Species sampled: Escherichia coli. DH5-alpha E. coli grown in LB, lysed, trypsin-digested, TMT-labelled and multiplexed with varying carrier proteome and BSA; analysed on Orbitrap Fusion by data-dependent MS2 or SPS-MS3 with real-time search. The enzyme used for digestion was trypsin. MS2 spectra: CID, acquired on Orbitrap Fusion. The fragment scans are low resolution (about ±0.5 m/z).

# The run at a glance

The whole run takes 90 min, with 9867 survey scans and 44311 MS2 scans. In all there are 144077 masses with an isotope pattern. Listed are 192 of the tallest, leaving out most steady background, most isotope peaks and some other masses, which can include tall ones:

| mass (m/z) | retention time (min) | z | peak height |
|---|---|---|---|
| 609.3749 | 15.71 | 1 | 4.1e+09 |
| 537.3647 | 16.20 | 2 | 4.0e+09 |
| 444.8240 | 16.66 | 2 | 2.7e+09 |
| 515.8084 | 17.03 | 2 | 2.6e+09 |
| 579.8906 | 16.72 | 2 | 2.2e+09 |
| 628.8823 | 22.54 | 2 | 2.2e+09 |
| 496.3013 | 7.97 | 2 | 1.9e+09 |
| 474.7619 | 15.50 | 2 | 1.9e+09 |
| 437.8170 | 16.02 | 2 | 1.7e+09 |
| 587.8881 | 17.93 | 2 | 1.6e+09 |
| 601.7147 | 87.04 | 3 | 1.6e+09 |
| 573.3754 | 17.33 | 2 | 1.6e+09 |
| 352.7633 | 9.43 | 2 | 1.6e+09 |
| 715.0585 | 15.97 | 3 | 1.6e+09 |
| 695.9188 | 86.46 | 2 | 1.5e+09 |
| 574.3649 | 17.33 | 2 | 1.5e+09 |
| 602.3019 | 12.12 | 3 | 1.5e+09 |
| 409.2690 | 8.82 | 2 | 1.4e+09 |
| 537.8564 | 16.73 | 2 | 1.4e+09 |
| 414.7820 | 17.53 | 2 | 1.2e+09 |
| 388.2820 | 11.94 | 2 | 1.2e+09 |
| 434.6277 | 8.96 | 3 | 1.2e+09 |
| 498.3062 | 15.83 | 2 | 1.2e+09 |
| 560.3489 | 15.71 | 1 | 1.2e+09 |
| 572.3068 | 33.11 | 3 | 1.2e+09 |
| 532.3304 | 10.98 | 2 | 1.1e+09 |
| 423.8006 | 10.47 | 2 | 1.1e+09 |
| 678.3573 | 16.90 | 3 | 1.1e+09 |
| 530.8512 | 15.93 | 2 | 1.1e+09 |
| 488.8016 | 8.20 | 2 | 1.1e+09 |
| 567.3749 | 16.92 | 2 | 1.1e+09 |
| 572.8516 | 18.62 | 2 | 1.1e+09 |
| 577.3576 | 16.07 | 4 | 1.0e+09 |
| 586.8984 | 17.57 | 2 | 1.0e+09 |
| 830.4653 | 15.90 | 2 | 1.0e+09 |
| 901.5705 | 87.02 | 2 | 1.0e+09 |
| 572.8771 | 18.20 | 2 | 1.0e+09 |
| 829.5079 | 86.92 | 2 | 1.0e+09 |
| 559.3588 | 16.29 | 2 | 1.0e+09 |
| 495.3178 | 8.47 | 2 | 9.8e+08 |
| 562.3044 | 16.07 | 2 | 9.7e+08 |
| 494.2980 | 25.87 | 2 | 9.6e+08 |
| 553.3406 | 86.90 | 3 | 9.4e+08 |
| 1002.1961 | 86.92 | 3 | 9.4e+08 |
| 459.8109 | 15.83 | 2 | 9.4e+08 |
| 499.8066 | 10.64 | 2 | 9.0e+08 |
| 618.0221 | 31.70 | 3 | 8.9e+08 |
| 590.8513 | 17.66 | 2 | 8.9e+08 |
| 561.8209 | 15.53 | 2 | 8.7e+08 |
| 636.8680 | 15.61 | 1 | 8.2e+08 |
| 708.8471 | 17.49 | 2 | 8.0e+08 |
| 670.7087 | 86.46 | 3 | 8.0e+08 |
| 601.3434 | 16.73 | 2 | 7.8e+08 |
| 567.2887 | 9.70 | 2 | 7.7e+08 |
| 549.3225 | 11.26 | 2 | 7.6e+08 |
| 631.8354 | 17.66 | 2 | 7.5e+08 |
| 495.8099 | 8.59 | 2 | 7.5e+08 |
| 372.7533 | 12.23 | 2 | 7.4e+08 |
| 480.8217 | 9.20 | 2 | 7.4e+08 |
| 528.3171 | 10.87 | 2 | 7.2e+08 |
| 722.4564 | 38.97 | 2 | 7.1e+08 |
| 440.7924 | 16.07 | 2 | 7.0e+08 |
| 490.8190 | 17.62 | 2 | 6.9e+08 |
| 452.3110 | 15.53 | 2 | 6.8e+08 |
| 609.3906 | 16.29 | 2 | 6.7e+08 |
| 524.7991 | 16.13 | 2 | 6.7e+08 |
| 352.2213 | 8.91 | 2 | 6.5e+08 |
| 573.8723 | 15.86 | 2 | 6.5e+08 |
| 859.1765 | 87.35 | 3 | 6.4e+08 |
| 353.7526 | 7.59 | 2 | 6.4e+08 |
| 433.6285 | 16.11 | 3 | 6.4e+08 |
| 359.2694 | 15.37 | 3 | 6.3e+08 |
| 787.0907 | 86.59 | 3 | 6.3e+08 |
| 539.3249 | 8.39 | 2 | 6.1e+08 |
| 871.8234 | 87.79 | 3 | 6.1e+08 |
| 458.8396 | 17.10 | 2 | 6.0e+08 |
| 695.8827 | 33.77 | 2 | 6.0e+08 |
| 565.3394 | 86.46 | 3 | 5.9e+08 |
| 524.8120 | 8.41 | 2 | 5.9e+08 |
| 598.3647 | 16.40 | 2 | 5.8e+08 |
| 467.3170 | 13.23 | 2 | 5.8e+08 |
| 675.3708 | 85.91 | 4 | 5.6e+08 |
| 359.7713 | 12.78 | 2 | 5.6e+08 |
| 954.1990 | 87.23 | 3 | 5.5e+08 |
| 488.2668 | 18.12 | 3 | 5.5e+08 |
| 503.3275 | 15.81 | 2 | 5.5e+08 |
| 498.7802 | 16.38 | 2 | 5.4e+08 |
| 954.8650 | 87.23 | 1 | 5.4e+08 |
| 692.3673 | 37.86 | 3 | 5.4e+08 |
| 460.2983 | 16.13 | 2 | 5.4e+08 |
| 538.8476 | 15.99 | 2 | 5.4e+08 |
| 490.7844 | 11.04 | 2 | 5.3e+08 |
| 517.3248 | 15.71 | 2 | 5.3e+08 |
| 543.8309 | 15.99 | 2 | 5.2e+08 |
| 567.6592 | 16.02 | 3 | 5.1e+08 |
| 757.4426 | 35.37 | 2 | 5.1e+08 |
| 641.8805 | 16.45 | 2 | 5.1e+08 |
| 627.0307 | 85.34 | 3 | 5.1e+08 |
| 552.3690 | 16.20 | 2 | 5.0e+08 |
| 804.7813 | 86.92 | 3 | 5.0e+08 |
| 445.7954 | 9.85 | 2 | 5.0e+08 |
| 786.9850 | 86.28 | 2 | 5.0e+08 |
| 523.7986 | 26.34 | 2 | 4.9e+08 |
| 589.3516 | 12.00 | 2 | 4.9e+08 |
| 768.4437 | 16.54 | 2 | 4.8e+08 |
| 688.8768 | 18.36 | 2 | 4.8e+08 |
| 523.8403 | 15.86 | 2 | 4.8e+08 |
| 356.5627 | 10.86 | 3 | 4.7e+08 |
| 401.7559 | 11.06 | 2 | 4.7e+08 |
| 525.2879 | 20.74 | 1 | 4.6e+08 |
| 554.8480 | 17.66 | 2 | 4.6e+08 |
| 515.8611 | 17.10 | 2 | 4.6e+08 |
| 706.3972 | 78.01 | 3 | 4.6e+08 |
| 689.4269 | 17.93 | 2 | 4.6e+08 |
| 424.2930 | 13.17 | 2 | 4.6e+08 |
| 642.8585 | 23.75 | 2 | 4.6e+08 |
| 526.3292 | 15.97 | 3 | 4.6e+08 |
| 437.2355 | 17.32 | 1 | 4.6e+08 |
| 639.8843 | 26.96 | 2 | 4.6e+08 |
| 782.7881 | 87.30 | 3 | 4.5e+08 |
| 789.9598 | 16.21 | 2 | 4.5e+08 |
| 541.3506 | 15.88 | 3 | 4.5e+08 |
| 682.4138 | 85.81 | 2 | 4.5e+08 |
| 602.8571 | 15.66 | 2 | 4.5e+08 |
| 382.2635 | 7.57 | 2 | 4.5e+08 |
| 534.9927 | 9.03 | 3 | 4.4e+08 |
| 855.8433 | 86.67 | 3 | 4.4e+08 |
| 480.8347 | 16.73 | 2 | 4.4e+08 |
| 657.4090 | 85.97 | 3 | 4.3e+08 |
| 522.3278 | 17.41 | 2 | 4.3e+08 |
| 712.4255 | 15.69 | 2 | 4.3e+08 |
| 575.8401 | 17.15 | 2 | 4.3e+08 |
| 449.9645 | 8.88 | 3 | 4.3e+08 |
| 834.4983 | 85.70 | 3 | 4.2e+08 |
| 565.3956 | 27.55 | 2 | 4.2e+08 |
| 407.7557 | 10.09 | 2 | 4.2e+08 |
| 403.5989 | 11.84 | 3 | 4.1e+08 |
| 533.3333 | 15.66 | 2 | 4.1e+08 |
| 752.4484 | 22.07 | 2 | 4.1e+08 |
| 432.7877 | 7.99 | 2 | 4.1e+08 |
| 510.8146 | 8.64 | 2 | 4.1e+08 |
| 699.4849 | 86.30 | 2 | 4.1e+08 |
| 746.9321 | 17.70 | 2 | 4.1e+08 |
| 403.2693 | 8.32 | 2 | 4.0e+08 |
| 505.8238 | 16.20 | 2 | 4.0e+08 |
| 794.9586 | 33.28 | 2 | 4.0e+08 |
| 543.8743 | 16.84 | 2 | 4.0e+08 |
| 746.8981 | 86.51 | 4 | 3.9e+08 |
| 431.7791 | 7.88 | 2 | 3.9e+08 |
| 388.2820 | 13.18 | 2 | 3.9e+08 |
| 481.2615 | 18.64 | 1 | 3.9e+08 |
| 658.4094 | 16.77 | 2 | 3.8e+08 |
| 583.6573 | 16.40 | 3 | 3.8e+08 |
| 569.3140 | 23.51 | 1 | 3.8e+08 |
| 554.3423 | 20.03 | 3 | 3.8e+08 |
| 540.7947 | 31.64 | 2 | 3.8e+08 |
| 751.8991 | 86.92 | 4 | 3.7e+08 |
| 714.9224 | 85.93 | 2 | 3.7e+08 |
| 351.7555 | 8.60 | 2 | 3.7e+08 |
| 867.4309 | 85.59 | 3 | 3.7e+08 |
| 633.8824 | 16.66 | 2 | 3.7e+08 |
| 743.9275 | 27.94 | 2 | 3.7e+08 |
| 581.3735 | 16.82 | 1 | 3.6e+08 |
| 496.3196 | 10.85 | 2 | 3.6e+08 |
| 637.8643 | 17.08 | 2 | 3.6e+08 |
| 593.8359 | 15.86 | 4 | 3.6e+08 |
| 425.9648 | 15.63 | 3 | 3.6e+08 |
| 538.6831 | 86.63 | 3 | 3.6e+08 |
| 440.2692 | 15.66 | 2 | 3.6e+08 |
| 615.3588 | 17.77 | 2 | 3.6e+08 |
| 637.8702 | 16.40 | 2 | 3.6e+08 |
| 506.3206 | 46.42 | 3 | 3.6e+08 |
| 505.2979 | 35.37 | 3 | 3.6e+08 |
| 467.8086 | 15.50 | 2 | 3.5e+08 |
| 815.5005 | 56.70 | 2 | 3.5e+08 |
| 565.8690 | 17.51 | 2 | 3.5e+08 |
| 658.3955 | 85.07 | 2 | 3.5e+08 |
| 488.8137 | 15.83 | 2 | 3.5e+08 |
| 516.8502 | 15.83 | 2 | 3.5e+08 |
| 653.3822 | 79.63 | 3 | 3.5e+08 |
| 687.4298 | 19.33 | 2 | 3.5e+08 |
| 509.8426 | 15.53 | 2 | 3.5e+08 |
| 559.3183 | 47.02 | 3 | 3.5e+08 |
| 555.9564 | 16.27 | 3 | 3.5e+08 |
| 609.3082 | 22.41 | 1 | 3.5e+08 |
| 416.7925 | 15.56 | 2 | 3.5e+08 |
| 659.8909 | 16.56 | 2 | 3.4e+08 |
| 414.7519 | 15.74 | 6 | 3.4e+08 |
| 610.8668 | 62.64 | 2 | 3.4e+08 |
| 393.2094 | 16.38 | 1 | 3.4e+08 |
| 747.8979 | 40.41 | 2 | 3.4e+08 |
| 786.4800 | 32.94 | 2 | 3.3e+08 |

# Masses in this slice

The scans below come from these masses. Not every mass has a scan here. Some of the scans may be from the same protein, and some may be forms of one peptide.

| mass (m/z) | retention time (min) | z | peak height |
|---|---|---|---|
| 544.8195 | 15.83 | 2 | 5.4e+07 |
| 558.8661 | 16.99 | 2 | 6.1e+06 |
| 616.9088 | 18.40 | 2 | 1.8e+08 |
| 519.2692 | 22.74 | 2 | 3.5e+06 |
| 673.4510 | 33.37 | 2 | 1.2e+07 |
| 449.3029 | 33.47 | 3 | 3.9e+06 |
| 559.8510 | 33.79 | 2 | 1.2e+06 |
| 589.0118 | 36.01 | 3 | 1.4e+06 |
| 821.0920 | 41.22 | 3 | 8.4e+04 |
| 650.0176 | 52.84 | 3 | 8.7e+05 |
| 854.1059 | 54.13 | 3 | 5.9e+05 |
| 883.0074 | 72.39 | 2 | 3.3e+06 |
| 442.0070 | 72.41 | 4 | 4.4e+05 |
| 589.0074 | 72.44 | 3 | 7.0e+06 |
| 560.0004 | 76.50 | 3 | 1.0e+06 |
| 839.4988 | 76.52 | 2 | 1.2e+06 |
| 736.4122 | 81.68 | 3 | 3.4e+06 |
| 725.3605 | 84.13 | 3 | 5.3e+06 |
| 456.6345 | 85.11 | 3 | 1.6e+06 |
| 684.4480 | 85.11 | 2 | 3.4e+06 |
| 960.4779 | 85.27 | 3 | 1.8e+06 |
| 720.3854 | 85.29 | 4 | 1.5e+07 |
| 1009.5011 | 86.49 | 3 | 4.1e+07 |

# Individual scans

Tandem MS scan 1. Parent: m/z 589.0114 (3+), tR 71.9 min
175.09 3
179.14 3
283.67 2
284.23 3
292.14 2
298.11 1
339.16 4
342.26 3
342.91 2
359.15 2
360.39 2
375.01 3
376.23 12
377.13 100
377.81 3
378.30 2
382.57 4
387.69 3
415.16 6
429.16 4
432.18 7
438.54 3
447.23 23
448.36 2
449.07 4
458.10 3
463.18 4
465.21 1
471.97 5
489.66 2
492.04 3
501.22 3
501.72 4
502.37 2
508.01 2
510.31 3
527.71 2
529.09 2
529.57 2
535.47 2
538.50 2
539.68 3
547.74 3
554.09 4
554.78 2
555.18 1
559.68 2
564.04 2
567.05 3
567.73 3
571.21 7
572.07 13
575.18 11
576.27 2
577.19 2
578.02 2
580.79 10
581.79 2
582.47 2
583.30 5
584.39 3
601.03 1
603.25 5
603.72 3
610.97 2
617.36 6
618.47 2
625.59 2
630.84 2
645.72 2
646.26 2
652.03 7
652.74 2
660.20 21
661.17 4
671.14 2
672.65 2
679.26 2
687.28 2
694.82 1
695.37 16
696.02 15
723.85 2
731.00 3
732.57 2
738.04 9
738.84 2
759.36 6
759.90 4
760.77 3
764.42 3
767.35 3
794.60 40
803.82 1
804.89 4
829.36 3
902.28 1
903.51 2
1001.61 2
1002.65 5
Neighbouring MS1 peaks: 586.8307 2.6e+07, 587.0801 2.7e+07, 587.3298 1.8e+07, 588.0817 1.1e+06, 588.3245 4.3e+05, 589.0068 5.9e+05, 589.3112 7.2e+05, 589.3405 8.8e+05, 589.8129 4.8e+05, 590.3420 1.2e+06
Possible identities:
  [+229.1629]-AIPNYNVM[+15.9949]GLAK[+229.1629] - high
From: Enoyl-[acyl-carrier-protein] reductase [NADH] FabI (fabI, P0AEK5)
Assignments:
- y(2), 447.23
- b(10)^2+, 660.20
- b(11)^2+, 695.37
- y(1), 376.23
- b(8)^2+, 575.18
- y(6)^2+, 432.18
- y(4), 617.36
- y(5), 764.42
- y(2) 13C, 448.36
- y(4) 13C, 618.47

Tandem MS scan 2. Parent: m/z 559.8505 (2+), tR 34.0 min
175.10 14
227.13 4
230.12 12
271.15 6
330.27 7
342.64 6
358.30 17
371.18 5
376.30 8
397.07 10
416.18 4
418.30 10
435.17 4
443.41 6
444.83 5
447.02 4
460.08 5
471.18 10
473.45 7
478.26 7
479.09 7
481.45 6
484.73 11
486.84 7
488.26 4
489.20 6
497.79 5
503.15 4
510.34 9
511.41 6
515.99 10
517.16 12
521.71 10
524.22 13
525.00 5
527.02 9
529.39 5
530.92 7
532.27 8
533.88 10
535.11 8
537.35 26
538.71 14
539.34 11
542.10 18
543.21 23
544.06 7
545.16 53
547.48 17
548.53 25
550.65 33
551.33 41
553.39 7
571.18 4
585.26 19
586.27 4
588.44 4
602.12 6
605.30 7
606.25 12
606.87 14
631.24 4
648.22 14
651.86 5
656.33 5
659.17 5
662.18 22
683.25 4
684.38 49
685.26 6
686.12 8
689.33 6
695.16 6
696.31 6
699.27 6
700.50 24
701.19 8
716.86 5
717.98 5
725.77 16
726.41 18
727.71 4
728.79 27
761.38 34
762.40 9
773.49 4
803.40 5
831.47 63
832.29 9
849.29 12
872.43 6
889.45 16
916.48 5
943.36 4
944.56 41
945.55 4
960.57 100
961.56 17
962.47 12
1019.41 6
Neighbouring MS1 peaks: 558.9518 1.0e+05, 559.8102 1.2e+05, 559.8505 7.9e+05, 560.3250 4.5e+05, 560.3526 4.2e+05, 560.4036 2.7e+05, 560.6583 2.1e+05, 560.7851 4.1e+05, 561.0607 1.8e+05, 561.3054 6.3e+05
Possible identities:
  [+229.1629]-QINVFLR - very high
From: Hydroxyacylglutathione hydrolase (gloB, P0AC85)
Assignments:
- b(5), 831.47
- b(4), 684.38
- b(6), 944.56
- y(6), 761.38
- precursor-18^2+, 550.65
- b(3), 585.26
- b(1), 358.30
- y(1), 175.10
- y(5), 648.22
- b(2), 471.18
- b(5) 13C, 832.29
- y(6) 13C, 762.40
- a(1), 330.27
- y(2)-17, 271.15
- b(4) 13C, 685.26
- y(3), 435.17
- b(3) 13C, 586.27
- b(6) 13C, 945.55

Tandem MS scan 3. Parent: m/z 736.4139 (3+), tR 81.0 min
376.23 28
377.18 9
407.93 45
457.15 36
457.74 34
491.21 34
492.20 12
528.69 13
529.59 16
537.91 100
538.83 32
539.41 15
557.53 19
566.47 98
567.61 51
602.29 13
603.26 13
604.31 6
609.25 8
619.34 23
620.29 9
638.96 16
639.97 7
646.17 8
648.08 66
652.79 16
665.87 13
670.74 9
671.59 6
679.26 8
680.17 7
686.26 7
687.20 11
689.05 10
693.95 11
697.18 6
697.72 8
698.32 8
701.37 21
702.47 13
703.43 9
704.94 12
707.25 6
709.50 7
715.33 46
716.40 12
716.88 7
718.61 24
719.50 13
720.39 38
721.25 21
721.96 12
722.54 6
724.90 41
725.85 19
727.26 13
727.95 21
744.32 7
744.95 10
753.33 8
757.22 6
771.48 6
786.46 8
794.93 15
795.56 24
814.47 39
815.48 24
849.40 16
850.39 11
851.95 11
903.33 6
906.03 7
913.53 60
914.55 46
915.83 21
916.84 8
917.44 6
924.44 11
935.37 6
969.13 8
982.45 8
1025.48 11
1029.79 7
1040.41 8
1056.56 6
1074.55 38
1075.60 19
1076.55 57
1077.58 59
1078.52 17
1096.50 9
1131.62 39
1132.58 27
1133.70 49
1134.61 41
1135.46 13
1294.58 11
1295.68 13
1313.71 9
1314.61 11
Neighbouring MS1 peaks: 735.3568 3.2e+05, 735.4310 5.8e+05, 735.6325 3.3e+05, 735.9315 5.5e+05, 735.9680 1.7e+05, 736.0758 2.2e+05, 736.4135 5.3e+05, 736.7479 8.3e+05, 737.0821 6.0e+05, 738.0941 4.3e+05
Possible identities:
  [+229.1629]-FPQIVVYGPQETQDK[+229.1629] - very high
From: Hydroxyacylglutathione hydrolase (gloB, P0AC85)
Assignments:
- y(7)^2+, 537.91
- y(8)^2+, 566.47
- y(9)^2+, 648.08
- b(6), 913.53
- b(7), 1076.55
- b(8), 1133.70
- b(4), 715.33
- b(8) 13C, 1134.61
- y(8), 1131.62
- b(5), 814.47
- y(4), 720.39
- y(7), 1074.55
- y(2), 491.21
- y(1), 376.23
- y(8) 13C, 1132.58
- b(5) 13C, 815.48
- y(3), 619.34
- y(4) 13C, 721.25
- y(7) 13C, 1075.60
- y(5), 849.40
- b(3), 602.29
- y(2) 13C, 492.20
- b(4) 13C, 716.40
- y(9), 1294.58
- y(3) 13C, 620.29
- b(4)-17, 698.32
- b(11)^2+, 744.32
- y(7)-18, 1056.56

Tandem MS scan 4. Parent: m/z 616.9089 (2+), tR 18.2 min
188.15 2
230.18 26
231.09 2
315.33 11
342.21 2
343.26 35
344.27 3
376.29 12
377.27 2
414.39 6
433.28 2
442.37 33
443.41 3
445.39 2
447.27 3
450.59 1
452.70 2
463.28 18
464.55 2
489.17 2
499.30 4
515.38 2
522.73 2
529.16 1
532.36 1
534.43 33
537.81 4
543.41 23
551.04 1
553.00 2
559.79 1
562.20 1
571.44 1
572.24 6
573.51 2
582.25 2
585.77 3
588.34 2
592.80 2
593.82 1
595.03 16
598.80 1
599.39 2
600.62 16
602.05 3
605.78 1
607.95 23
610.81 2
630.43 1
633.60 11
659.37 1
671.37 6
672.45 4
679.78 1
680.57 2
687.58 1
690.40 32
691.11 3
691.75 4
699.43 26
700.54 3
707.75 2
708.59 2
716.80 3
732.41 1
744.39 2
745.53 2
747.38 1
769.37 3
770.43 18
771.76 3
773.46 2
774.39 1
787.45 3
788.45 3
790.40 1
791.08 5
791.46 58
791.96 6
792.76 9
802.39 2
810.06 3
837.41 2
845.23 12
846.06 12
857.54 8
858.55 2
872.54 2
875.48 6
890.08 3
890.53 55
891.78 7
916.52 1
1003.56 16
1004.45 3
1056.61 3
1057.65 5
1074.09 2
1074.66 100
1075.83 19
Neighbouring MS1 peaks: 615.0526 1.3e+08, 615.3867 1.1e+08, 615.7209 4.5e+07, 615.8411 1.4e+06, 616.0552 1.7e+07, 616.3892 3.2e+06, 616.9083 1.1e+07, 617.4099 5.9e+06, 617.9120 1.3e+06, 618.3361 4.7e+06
Possible identities:
  [+229.1629]-LVTGVASK[+229.1629] - very high
From: Enoyl-[acyl-carrier-protein] reductase [NADH] FabI (fabI, P0AEK5)
Assignments:
- y(6), 791.46
- y(7), 890.53
- b(1), 343.26
- b(2), 442.37
- y(3), 534.43
- y(5), 690.40
- b(5), 699.43
- precursor-18^2+, 607.95
- b(3), 543.41
- y(2), 463.28
- b(6), 770.43
- y(1), 376.29
- a(1), 315.33
- y(4), 633.60
- b(7), 857.54
- a(2), 414.39
- b(2) 13C, 443.41
- b(5) 13C, 700.54
- y(6)-18, 773.46
- b(7) 13C, 858.55
- y(1) 13C, 377.27
- y(6)-18 13C, 774.39

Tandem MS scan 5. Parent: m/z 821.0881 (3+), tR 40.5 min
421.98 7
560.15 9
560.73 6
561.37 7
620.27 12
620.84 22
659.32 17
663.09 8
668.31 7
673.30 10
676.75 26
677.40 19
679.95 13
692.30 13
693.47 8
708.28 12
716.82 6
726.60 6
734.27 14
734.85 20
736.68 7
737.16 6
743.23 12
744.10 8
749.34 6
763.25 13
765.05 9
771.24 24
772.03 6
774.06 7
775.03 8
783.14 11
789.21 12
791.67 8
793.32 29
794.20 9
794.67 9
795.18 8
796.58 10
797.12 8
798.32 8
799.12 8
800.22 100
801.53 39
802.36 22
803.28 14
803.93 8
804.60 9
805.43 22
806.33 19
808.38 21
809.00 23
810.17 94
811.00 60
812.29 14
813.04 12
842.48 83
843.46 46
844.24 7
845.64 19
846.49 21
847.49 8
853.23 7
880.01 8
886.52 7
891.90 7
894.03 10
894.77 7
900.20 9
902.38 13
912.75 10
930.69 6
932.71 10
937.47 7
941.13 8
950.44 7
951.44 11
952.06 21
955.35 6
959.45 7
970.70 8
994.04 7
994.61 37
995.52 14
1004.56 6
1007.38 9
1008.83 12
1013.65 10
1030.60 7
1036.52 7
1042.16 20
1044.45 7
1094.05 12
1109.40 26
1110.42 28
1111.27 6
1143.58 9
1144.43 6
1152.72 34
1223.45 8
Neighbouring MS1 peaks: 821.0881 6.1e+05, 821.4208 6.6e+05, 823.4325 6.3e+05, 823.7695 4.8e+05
Possible identities:
  [+229.1629]-HSIGFAPGDQLDGDYVNAVTR - very high
From: Enoyl-[acyl-carrier-protein] reductase [NADH] FabI (fabI, P0AEK5)
Assignments:
- y(15)^2+, 810.17
- b(6), 842.48
- b(6) 13C, 843.46
- y(15)-18^2+, 801.53
- y(9), 994.61
- b(11)^2+, 676.75
- y(10), 1109.40
- y(7)-17, 805.43
- y(6), 659.32
- b(12)^2+, 734.27
- y(9) 13C, 995.52
- b(17)^2+, 1008.83
- b(10)^2+, 620.27
- b(16)^2+, 951.44
- y(5), 560.15
- y(8), 937.47
- y(19)^2+, 1004.56

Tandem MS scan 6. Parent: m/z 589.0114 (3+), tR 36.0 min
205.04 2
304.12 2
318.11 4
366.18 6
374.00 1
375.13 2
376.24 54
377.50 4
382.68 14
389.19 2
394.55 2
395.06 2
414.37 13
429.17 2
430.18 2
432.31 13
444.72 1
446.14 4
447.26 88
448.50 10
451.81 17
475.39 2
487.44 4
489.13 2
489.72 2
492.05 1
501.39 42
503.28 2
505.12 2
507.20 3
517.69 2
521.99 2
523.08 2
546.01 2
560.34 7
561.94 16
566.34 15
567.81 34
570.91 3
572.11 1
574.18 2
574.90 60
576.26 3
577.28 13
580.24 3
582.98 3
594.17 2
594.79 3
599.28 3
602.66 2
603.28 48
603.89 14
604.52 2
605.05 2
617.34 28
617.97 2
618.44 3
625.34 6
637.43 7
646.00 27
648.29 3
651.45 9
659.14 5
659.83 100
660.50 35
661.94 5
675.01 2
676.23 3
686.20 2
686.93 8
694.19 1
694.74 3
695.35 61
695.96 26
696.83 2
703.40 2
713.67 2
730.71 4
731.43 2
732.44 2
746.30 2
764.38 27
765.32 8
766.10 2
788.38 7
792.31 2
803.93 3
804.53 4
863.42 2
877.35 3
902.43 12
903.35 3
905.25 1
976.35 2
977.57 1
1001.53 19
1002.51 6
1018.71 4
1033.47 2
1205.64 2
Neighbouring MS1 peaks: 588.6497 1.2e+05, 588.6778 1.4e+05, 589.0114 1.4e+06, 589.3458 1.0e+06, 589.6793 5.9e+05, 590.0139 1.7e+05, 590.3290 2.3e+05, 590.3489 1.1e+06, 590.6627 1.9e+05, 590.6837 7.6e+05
Same precursor as scan 1, but 36 min earlier. Recurring here: that scan's b(8)^2+, b(10)^2+, b(11)^2+, y(1), y(2), y(4), y(5) and y(6)^2+.
Possible identities:
  [+229.1629]-AIPNYNVM[+15.9949]GLAK[+229.1629] - very high
From: Enoyl-[acyl-carrier-protein] reductase [NADH] FabI (fabI, P0AEK5)
Assignments:
- b(10)^2+, 659.83
- y(2), 447.26
- b(11)^2+, 695.35
- b(8)^2+, 574.90
- y(1), 376.24
- b(9)^2+, 603.28
- b(7)^2+, 501.39
- y(4), 617.34
- y(5), 764.38
- b(7), 1001.53
- b(6)^2+, 451.81
- y(5)^2+, 382.68
- b(2), 414.37
- y(6)^2+, 432.31
- b(6), 902.43
- y(5) 13C, 765.32
- b(5), 788.38
- y(3), 560.34
- b(4), 625.34
- b(7) 13C, 1002.51
- b(6) 13C, 903.35
- y(8)^2+, 570.91
- y(10)^2+, 676.23
- b(9), 1205.64
- y(6), 863.42

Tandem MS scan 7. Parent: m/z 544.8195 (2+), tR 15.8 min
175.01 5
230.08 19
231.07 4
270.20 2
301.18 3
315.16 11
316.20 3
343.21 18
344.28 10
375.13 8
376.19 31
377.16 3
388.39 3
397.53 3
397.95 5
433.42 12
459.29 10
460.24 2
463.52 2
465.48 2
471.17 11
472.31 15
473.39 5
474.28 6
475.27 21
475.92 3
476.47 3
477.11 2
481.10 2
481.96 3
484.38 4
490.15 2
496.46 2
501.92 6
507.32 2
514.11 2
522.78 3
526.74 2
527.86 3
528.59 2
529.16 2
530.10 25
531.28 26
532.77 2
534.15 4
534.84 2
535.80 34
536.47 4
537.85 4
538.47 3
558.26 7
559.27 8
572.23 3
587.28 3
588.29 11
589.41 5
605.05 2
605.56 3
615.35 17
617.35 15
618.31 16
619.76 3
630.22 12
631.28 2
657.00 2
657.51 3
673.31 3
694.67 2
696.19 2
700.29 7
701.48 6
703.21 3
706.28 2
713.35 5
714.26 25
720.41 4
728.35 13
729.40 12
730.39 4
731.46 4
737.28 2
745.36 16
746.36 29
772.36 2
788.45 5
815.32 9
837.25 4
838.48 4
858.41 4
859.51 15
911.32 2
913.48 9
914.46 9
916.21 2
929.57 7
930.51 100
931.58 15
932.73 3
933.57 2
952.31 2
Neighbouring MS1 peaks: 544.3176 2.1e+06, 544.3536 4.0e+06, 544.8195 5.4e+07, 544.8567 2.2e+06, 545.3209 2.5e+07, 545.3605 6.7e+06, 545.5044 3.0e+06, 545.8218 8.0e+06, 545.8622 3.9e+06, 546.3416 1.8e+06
Possible identities:
  [+229.1629]-ASLEANVR - high
From: Enoyl-[acyl-carrier-protein] reductase [NADH] FabI (fabI, P0AEK5)
Assignments:
- precursor-18^2+, 535.80
- y(4)^2+, 230.08
- b(4), 630.22
- y(5), 588.29
- y(4), 459.29
- b(6), 815.32
- y(7), 788.45
- y(1), 175.01
- y(5) 13C, 589.41
- b(1), 301.18
- y(4) 13C, 460.24
- b(4) 13C, 631.28

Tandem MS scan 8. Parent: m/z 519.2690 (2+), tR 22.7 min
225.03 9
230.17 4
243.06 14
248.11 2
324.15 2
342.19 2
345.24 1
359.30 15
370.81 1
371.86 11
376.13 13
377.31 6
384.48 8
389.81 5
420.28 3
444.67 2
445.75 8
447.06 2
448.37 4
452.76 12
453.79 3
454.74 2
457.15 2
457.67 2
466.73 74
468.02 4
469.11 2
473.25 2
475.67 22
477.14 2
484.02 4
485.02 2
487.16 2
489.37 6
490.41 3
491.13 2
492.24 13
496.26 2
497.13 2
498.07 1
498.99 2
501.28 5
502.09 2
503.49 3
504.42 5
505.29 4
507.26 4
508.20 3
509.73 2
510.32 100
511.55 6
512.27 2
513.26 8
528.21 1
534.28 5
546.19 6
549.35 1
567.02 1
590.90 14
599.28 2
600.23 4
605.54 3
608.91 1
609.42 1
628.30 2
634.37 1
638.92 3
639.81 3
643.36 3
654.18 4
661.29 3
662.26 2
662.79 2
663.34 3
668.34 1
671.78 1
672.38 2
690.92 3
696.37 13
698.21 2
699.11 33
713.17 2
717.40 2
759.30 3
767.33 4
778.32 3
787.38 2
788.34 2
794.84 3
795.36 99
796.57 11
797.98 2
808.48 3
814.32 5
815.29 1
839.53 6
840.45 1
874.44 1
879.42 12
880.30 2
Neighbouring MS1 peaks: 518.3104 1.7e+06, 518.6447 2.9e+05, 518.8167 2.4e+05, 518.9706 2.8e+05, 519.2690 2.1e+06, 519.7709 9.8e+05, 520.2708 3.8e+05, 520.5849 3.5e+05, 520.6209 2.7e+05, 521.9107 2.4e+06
Possible identities:
  [+229.1629]-FDGFVHS - very high
From: Enoyl-[acyl-carrier-protein] reductase [NADH] FabI (fabI, P0AEK5)
Assignments:
- precursor-18^2+, 510.32
- b(5), 795.36
- b(6)^2+, 466.73
- y(2), 243.06
- b(4), 696.37
- b(2), 492.24
- y(2)-18, 225.03
- y(5), 546.19
- y(6), 661.29

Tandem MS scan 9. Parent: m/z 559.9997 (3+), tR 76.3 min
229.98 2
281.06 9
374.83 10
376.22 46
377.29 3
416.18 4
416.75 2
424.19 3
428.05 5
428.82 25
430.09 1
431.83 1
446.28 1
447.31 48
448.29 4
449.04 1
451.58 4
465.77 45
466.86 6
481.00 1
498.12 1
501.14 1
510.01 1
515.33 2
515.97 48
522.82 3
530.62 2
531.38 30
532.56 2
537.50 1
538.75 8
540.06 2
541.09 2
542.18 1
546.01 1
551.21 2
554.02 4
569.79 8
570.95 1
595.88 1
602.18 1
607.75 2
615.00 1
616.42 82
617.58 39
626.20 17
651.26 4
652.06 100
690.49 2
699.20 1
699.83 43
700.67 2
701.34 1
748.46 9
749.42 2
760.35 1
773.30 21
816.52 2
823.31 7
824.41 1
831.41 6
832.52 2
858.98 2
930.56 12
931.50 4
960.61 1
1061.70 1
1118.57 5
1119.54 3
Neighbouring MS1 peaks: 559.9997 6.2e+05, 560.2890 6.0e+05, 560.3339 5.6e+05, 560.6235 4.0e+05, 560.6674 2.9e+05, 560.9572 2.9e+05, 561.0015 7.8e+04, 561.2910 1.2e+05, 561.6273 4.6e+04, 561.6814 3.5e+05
Relative to scan 1, this peptide measures about 87.04 Da lighter. The peaks in common include that scan's y(1) and y(2). Moved by the same mass, divided by the ion's charge: scan 1's b(8)^2+ to 531.38 (b(7)^2+ here), b(10)^2+ to 616.42 (b(9)^2+ here), b(11)^2+ to 652.06 (b(10)^2+ here).
Possible identities:
  [+229.1629]-IPNYNVMGLAK[+229.1629] - very high
From: Enoyl-[acyl-carrier-protein] reductase [NADH] FabI (fabI, P0AEK5)
Assignments:
- b(10)^2+, 652.06
- b(9)^2+, 616.42
- y(2), 447.31
- y(1), 376.22
- b(6)^2+, 465.77
- b(7)^2+, 531.38
- b(6), 930.56
- y(5)^2+, 374.83
- y(3)^2+, 281.06
- y(5), 748.46
- b(5), 831.41
- b(8), 1118.57
- y(2) 13C, 448.29
- b(5)^2+, 416.18
- b(6) 13C, 931.50
- y(1) 13C, 377.29
- y(6)^2+, 424.19
- b(8) 13C, 1119.54
- y(5) 13C, 749.42
- b(5) 13C, 832.52

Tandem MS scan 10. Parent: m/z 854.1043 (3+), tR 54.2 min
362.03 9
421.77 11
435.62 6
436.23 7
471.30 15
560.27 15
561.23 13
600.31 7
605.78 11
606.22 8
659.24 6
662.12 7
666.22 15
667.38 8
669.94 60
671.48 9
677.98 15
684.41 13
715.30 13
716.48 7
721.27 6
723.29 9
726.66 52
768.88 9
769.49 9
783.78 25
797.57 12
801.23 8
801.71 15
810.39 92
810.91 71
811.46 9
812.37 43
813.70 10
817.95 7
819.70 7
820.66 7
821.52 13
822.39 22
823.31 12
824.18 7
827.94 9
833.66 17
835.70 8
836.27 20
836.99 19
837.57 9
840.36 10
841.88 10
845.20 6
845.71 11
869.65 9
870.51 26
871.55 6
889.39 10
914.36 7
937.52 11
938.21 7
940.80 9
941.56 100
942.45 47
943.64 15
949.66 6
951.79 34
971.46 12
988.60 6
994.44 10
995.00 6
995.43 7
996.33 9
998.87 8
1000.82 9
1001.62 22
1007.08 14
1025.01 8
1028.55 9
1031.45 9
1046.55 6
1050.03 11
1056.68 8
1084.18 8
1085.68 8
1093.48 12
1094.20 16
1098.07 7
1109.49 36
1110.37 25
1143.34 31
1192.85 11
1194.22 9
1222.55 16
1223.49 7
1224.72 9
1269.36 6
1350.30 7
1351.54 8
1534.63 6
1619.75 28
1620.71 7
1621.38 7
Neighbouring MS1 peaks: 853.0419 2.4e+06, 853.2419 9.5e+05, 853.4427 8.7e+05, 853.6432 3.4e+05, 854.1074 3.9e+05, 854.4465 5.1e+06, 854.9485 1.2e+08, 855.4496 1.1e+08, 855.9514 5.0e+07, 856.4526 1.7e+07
Compared with scan 5, the neutral mass is about 99.05 Da heavier. Shared peaks include that scan's y(5), y(6), y(8), y(9), y(10) and y(15)^2+. Moved by the same mass, divided by the ion's charge: that scan's b(6) to 941.56 (b(7) here), b(10)^2+ to 669.94 (b(11)^2+ here), b(11)^2+ to 726.66 (b(12)^2+ here), b(12)^2+ to 783.78 (b(13)^2+ here), b(16)^2+ to 1000.82 (b(17)^2+ here).
Possible identities:
  [+229.1629]-VHSIGFAPGDQLDGDYVNAVTR - very high
From: Enoyl-[acyl-carrier-protein] reductase [NADH] FabI (fabI, P0AEK5)
Assignments:
- b(7), 941.56
- y(15)^2+, 810.39
- b(11)^2+, 669.94
- b(12)^2+, 726.66
- b(7) 13C, 942.45
- b(14)^2+, 812.37
- y(10), 1109.49
- b(16)^2+, 951.79
- b(20)^2+, 1143.34
- y(15), 1619.75
- b(6), 870.51
- b(13)^2+, 783.78
- y(10) 13C, 1110.37
- y(7), 822.39
- y(16)-18^2+, 836.99
- y(11), 1222.55
- b(7)^2+, 471.30
- y(5), 560.27
- y(7) 13C, 823.31
- b(19)^2+, 1093.48
- b(10)^2+, 605.78
- y(8), 937.52
- y(9), 994.44
- b(17)^2+, 1000.82
- b(5), 723.29
- y(11) 13C, 1223.49
- y(15) 13C, 1620.71
- b(6) 13C, 871.55
- b(6)^2+, 435.62
- y(6), 659.24

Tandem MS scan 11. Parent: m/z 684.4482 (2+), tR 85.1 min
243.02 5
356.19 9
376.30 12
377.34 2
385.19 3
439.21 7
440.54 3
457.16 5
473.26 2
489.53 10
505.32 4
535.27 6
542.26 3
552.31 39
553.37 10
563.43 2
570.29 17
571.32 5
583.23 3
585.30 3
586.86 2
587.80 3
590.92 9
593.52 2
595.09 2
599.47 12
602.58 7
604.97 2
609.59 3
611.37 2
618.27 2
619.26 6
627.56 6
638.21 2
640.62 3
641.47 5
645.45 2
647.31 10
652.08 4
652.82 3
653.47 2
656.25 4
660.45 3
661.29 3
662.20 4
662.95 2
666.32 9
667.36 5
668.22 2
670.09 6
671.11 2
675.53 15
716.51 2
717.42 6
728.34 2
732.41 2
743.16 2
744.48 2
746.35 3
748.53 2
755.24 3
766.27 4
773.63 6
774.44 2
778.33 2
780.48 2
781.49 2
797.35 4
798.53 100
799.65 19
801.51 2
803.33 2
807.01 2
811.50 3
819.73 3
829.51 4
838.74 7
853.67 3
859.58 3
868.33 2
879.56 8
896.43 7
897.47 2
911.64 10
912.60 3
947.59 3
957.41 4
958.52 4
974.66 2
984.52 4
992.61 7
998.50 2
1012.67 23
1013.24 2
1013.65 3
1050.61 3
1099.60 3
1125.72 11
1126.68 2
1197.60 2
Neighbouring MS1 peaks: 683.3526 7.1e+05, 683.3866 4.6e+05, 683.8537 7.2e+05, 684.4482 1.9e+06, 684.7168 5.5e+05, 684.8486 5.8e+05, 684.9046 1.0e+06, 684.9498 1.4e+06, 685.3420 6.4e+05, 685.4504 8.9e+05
Possible identities:
  NQITLPVILK[+229.1629] - very high
From: Hydroxyacylglutathione hydrolase (gloB, P0AC85)
Assignments:
- y(5), 798.53
- b(5)-18, 552.31
- y(7), 1012.67
- y(5) 13C, 799.65
- b(5), 570.29
- precursor-18^2+, 675.53
- y(1), 376.30
- y(8), 1125.72
- y(2), 489.53
- y(6), 911.64
- b(5)-18 13C, 553.37
- b(3), 356.19
- b(8), 879.56
- y(3), 602.58
- b(9), 992.61
- b(4)-18, 439.21
- b(4), 457.16
- b(2), 243.02
- b(5) 13C, 571.32
- y(6) 13C, 912.60
- y(5)-17, 781.49
- y(8) 13C, 1126.68
- b(9)-18, 974.66
- y(1) 13C, 377.34

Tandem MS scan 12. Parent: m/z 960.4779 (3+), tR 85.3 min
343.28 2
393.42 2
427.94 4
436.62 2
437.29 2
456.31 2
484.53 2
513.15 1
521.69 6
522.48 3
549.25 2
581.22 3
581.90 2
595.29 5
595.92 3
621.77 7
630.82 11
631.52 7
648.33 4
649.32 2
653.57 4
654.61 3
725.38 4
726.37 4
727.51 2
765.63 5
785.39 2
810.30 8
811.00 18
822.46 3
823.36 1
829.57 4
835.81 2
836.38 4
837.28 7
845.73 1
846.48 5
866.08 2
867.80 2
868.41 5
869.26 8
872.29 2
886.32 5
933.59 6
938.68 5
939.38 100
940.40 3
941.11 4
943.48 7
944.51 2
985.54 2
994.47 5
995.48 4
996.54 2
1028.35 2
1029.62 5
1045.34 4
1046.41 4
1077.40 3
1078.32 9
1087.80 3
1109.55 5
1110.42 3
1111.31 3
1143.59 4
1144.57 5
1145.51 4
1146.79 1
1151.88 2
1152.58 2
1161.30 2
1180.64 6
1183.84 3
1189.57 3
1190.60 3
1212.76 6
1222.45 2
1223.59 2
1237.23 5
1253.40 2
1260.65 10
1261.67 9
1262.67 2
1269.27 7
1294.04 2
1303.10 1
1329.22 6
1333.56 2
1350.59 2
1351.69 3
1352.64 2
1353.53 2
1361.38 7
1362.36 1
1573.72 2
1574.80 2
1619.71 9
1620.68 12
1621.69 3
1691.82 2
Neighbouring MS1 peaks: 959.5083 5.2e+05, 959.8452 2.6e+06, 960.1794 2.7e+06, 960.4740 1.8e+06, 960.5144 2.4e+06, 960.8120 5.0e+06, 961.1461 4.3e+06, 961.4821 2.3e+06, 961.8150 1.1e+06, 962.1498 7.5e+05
Relative to scan 10, this peptide measures about 319.12 Da heavier. The peaks in common include that scan's y(7), y(9), y(10), y(11), y(15) and y(15)^2+. Shifted by that mass, divided by the ion's charge: that scan's b(6) to 1189.57 (b(9) here), b(7) to 1260.65 (b(10) here), b(7)^2+ to 630.82 (b(10)^2+ here), b(11)^2+ to 829.57 (b(14)^2+ here), b(13)^2+ to 943.48 (b(16)^2+ here).
Possible identities:
  [+229.1629]-DGFVHSIGFAPGDQLDGDYVNAVTR - very high
From: Enoyl-[acyl-carrier-protein] reductase [NADH] FabI (fabI, P0AEK5)
Assignments:
- y(18)-18^2+ or y(18)-17^2+, 939.38
- y(15) 13C, 1620.68
- b(10)^2+, 630.82
- b(10), 1260.65
- y(15), 1619.71
- b(10) 13C, 1261.67
- y(15)^2+, 810.30
- b(16)^2+, 943.48
- y(9), 994.47
- b(18)^2+, 1029.62
- y(10), 1109.55
- y(9) 13C, 995.48
- b(4), 648.33
- b(14)^2+, 829.57
- y(7), 822.46
- b(9), 1189.57
- y(10) 13C, 1110.42
- b(9) 13C, 1190.60
- b(5), 785.39
- y(11), 1222.45
- b(7), 985.54
- y(12), 1350.59
- y(11) 13C, 1223.59
- b(4) 13C, 649.32
- y(7) 13C, 823.36

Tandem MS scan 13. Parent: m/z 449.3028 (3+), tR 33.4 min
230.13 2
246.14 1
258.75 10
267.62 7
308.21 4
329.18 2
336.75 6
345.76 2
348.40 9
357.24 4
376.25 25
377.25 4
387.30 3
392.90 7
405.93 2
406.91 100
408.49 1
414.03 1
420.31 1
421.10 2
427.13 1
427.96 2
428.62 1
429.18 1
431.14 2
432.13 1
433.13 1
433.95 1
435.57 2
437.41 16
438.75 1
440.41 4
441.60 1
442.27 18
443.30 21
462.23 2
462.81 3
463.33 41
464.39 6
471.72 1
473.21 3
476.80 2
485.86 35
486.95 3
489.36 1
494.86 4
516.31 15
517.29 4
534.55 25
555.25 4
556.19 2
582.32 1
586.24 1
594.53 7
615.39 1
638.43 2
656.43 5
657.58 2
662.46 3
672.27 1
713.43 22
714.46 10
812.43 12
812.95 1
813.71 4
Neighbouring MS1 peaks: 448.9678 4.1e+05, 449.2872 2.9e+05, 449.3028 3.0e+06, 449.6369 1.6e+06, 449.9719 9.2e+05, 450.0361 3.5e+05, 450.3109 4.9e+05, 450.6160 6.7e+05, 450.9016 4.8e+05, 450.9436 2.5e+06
Compared with scan 4, this peptide measures about 113.08 Da heavier. The peaks in common include that scan's y(1), y(2) and y(3). Shifted by that mass: that scan's b(2) to 555.25 (b(3) here), b(3) to 656.43 (b(4) here), b(5) to 812.43 (b(6) here).
Possible identities:
  [+229.1629]-ILVTGVASK[+229.1629] - very high
From: Enoyl-[acyl-carrier-protein] reductase [NADH] FabI (fabI, P0AEK5)
Assignments:
- b(6)^2+, 406.91
- y(2), 463.33
- b(8)^2+, 485.86
- y(3), 534.55
- y(1), 376.25
- b(5), 713.43
- precursor-18^3+, 443.30
- b(7)^2+, 442.27
- y(3)-18, 516.31
- b(6), 812.43
- b(5) 13C, 714.46
- b(5)-18^2+, 348.40
- y(2) 13C, 464.39
- b(4), 656.43
- b(5)^2+, 357.24
- y(1) 13C, 377.25
- b(3), 555.25
- b(4) 13C, 657.58
- b(3) 13C, 556.19

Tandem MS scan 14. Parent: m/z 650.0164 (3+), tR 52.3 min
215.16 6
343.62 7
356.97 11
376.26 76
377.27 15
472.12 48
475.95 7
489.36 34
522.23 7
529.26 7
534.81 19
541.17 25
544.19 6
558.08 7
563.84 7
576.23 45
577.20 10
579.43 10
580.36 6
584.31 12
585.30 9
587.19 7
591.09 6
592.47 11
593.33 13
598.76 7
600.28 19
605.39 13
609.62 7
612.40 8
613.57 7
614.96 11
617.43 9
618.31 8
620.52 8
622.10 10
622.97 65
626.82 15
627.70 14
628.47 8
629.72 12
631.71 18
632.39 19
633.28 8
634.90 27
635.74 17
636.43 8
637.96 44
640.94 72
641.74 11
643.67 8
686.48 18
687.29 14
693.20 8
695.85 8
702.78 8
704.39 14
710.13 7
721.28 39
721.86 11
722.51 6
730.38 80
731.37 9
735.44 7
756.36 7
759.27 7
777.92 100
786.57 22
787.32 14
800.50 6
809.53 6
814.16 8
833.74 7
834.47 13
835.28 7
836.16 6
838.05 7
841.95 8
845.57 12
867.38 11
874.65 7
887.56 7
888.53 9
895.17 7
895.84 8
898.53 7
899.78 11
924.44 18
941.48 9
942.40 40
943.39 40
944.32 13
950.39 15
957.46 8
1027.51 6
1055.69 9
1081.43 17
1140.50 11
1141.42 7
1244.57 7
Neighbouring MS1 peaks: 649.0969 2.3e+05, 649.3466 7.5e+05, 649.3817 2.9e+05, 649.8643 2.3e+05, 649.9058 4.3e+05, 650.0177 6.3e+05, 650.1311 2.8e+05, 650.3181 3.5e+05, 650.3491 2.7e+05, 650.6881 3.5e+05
Possible identities:
  [+229.1629]-FEGTASQMYQSLK[+229.1629] - very high
From: Hydroxyacylglutathione hydrolase (gloB, P0AC85)
Assignments:
- b(11)^2+, 730.38
- y(1), 376.26
- b(9)^2+, 622.97
- y(3), 576.23
- y(2), 489.36
- b(8)^2+, 541.17
- y(12)^2+, 786.57
- b(8), 1081.43
- b(7), 950.39
- y(4), 704.39
- b(12)^2+, 787.32
- y(5), 867.38
- y(11)^2+, 721.86
- y(3) 13C, 577.20
- y(10)^2+, 693.20
- y(7)^2+, 563.84
- b(5), 735.44
- b(9), 1244.57

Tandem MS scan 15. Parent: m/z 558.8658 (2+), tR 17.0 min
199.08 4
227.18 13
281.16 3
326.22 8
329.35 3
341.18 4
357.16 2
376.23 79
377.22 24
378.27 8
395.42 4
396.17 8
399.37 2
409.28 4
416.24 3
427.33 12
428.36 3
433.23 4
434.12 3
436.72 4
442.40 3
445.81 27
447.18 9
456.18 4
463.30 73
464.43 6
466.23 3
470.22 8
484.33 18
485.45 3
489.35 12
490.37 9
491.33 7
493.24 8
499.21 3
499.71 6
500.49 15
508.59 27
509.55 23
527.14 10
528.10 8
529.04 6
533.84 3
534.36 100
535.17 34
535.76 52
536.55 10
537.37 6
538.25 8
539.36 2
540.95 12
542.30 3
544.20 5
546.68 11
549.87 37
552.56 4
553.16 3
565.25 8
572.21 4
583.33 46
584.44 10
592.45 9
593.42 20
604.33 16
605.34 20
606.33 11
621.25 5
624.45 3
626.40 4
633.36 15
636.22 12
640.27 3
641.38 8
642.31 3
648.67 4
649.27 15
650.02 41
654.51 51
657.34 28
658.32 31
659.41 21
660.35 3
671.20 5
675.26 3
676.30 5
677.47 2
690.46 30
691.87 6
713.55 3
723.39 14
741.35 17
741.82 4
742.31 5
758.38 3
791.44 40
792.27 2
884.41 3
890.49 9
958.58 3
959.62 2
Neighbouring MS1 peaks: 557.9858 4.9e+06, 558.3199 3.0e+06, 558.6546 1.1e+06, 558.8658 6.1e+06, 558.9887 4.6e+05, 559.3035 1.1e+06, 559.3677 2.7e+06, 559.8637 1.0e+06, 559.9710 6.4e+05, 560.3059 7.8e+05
Compared with scan 13, the neutral mass is about 229.17 Da lighter. The peaks in common include that scan's y(1), y(2) and y(3). Moved by the same mass: that scan's b(3) to 326.22, b(4) to 427.33, b(5) to 484.33, b(6) to 583.33.
Possible identities:
  ILVTGVASK[+229.1629] - very high
From: Enoyl-[acyl-carrier-protein] reductase [NADH] FabI (fabI, P0AEK5)
Assignments:
- y(3), 534.36
- y(1), 376.23
- y(2), 463.30
- b(7), 654.51
- b(6), 583.33
- y(6), 791.44
- precursor-18^2+, 549.87
- y(3) 13C, 535.17
- y(5), 690.46
- y(7)^2+, 445.81
- y(1) 13C, 377.22
- b(5), 484.33
- b(8), 741.35
- y(4), 633.36
- b(8)-18, 723.39
- b(2), 227.18
- b(4), 427.33
- b(6) 13C, 584.44
- y(7), 890.49
- y(6)^2+, 396.17
- b(3), 326.22
- y(2) 13C, 464.43
- a(7), 626.40
- b(4)-18, 409.28
- a(2), 199.08
- b(5) 13C, 485.45
- b(4) 13C, 428.36
- b(5)-18, 466.23
- y(6) 13C, 792.27

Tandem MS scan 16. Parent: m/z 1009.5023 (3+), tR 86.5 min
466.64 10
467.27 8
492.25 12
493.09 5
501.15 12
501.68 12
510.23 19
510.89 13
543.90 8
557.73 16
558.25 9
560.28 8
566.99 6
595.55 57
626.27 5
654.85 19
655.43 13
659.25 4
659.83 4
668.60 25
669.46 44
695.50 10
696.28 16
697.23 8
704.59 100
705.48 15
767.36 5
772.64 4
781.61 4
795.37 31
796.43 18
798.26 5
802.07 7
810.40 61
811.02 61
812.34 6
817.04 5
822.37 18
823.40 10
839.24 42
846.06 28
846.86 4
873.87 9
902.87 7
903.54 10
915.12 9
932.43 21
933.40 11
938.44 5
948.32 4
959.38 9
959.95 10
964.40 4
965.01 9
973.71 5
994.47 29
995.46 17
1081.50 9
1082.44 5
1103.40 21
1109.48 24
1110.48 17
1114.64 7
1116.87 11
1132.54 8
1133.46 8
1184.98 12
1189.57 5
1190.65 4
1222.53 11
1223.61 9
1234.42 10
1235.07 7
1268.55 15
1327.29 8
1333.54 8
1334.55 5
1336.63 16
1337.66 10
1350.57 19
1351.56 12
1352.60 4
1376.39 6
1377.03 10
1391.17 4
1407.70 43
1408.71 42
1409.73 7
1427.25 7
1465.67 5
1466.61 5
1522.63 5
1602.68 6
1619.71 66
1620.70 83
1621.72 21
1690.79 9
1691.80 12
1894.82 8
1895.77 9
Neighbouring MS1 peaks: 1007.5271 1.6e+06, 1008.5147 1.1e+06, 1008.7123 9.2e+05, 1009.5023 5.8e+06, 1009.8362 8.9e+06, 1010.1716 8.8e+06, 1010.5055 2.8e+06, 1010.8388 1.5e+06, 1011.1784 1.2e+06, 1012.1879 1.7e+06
Against scan 12, the neutral mass is about 147.07 Da heavier. The peaks in common include that scan's y(7), y(9), y(10), y(11), y(12), y(15) and y(15)^2+. Moved by the same mass: scan 12's b(4) to 795.37 (b(5) here), b(5) to 932.43 (b(6) here), b(7) to 1132.54 (b(8) here), b(9) to 1336.63 (b(10) here), b(10) to 1407.70 (b(11) here).
Possible identities:
  [+229.1629]-FDGFVHSIGFAPGDQLDGDYVNAVTR - very high
From: Enoyl-[acyl-carrier-protein] reductase [NADH] FabI (fabI, P0AEK5)
Assignments:
- b(11)^2+, 704.59
- y(15) 13C, 1620.70
- y(15), 1619.71
- y(15)^2+, 810.40
- b(9)^2+, 595.55
- b(11), 1407.70
- b(11) 13C, 1408.71
- b(14)^2+, 839.24
- b(5), 795.37
- y(9), 994.47
- y(16)^2+ or y(24)^3+, 846.06
- y(10), 1109.48
- b(6), 932.43
- b(19)^2+, 1103.40
- y(12), 1350.57
- b(7)^2+, 510.23
- b(5) 13C, 796.43
- y(7), 822.37
- y(9) 13C, 995.46
- y(10) 13C, 1110.48
- b(10), 1336.63
- b(4), 696.28
- y(24)^2+, 1268.55
- y(16) 13C, 1691.80
- b(20)^2+, 1184.98
- y(12) 13C, 1351.56
- b(2), 492.25
- y(11), 1222.53
- b(6) 13C, 933.40
- y(21)^2+, 1116.87
- y(7) 13C, 823.40
- b(16)^2+, 959.95
- b(10) 13C, 1337.66
- b(21)^2+, 1234.42
- b(6)^2+, 466.64
- y(16), 1690.79
- y(18) 13C, 1895.77
- y(11) 13C, 1223.61
- y(5), 560.28
- b(8), 1132.54
- y(18), 1894.82
- b(4) 13C, 697.23
- y(12)-17, 1333.54
- b(15)^2+, 902.87
- b(8)-18, 1114.64
- b(8)^2+, 566.99
- b(24)^2+, 1376.39
- y(15)-17, 1602.68
- y(13), 1465.67
- b(9), 1189.57
- a(5), 767.36
- y(12)-17 13C, 1334.55
- y(14), 1522.63
- y(13) 13C, 1466.61
- b(2) 13C, 493.09
- y(6), 659.25
- b(9) 13C, 1190.65
- b(13)^2+, 781.61

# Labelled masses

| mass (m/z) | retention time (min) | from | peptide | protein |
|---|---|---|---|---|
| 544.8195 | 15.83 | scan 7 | [+229.1629]-ASLEANVR | fabI |
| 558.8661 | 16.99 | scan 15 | ILVTGVASK[+229.1629] | fabI |
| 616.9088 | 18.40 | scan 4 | [+229.1629]-LVTGVASK[+229.1629] | fabI |
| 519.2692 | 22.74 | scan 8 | [+229.1629]-FDGFVHS | fabI |
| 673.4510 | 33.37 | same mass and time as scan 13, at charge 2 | [+229.1629]-ILVTGVASK[+229.1629] | fabI |
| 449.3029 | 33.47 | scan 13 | [+229.1629]-ILVTGVASK[+229.1629] | fabI |
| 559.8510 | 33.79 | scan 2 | [+229.1629]-QINVFLR | gloB |
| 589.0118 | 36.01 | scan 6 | [+229.1629]-AIPNYNVM[+15.9949]GLAK[+229.1629] | fabI |
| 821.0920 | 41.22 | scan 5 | [+229.1629]-HSIGFAPGDQLDGDYVNAVTR | fabI |
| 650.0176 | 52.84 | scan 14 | [+229.1629]-FEGTASQMYQSLK[+229.1629] | gloB |
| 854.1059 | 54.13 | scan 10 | [+229.1629]-VHSIGFAPGDQLDGDYVNAVTR | fabI |
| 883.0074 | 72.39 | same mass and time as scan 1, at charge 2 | [+229.1629]-AIPNYNVM[+15.9949]GLAK[+229.1629] | fabI |
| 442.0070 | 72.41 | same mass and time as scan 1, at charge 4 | [+229.1629]-AIPNYNVM[+15.9949]GLAK[+229.1629] | fabI |
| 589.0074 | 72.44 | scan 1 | [+229.1629]-AIPNYNVM[+15.9949]GLAK[+229.1629] | fabI |
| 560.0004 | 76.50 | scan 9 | [+229.1629]-IPNYNVMGLAK[+229.1629] | fabI |
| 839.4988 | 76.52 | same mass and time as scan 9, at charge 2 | [+229.1629]-IPNYNVMGLAK[+229.1629] | fabI |
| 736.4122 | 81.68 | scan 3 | [+229.1629]-FPQIVVYGPQETQDK[+229.1629] | gloB |
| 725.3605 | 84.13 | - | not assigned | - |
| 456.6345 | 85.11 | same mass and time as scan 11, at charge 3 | NQITLPVILK[+229.1629] | gloB |
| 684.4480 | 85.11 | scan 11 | NQITLPVILK[+229.1629] | gloB |
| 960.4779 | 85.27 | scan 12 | [+229.1629]-DGFVHSIGFAPGDQLDGDYVNAVTR | fabI |
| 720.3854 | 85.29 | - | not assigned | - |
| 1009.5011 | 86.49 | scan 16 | [+229.1629]-FDGFVHSIGFAPGDQLDGDYVNAVTR | fabI |

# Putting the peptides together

- Scans 1, 4, 5, 6, 7, 8, 9, 10, 12, 13, 15 and 16: 10 peptides of Enoyl-[acyl-carrier-protein] reductase [NADH] FabI (fabI, P0AEK5). These scans cover residues 9-17, 85-110 and 152-171 of its 262 residues.
- Scans 2, 3, 11 and 14: 4 peptides of Hydroxyacylglutathione hydrolase (gloB, P0AC85). These scans cover residues 69-83, 138-150, 199-208 and 212-218 of its 251 residues.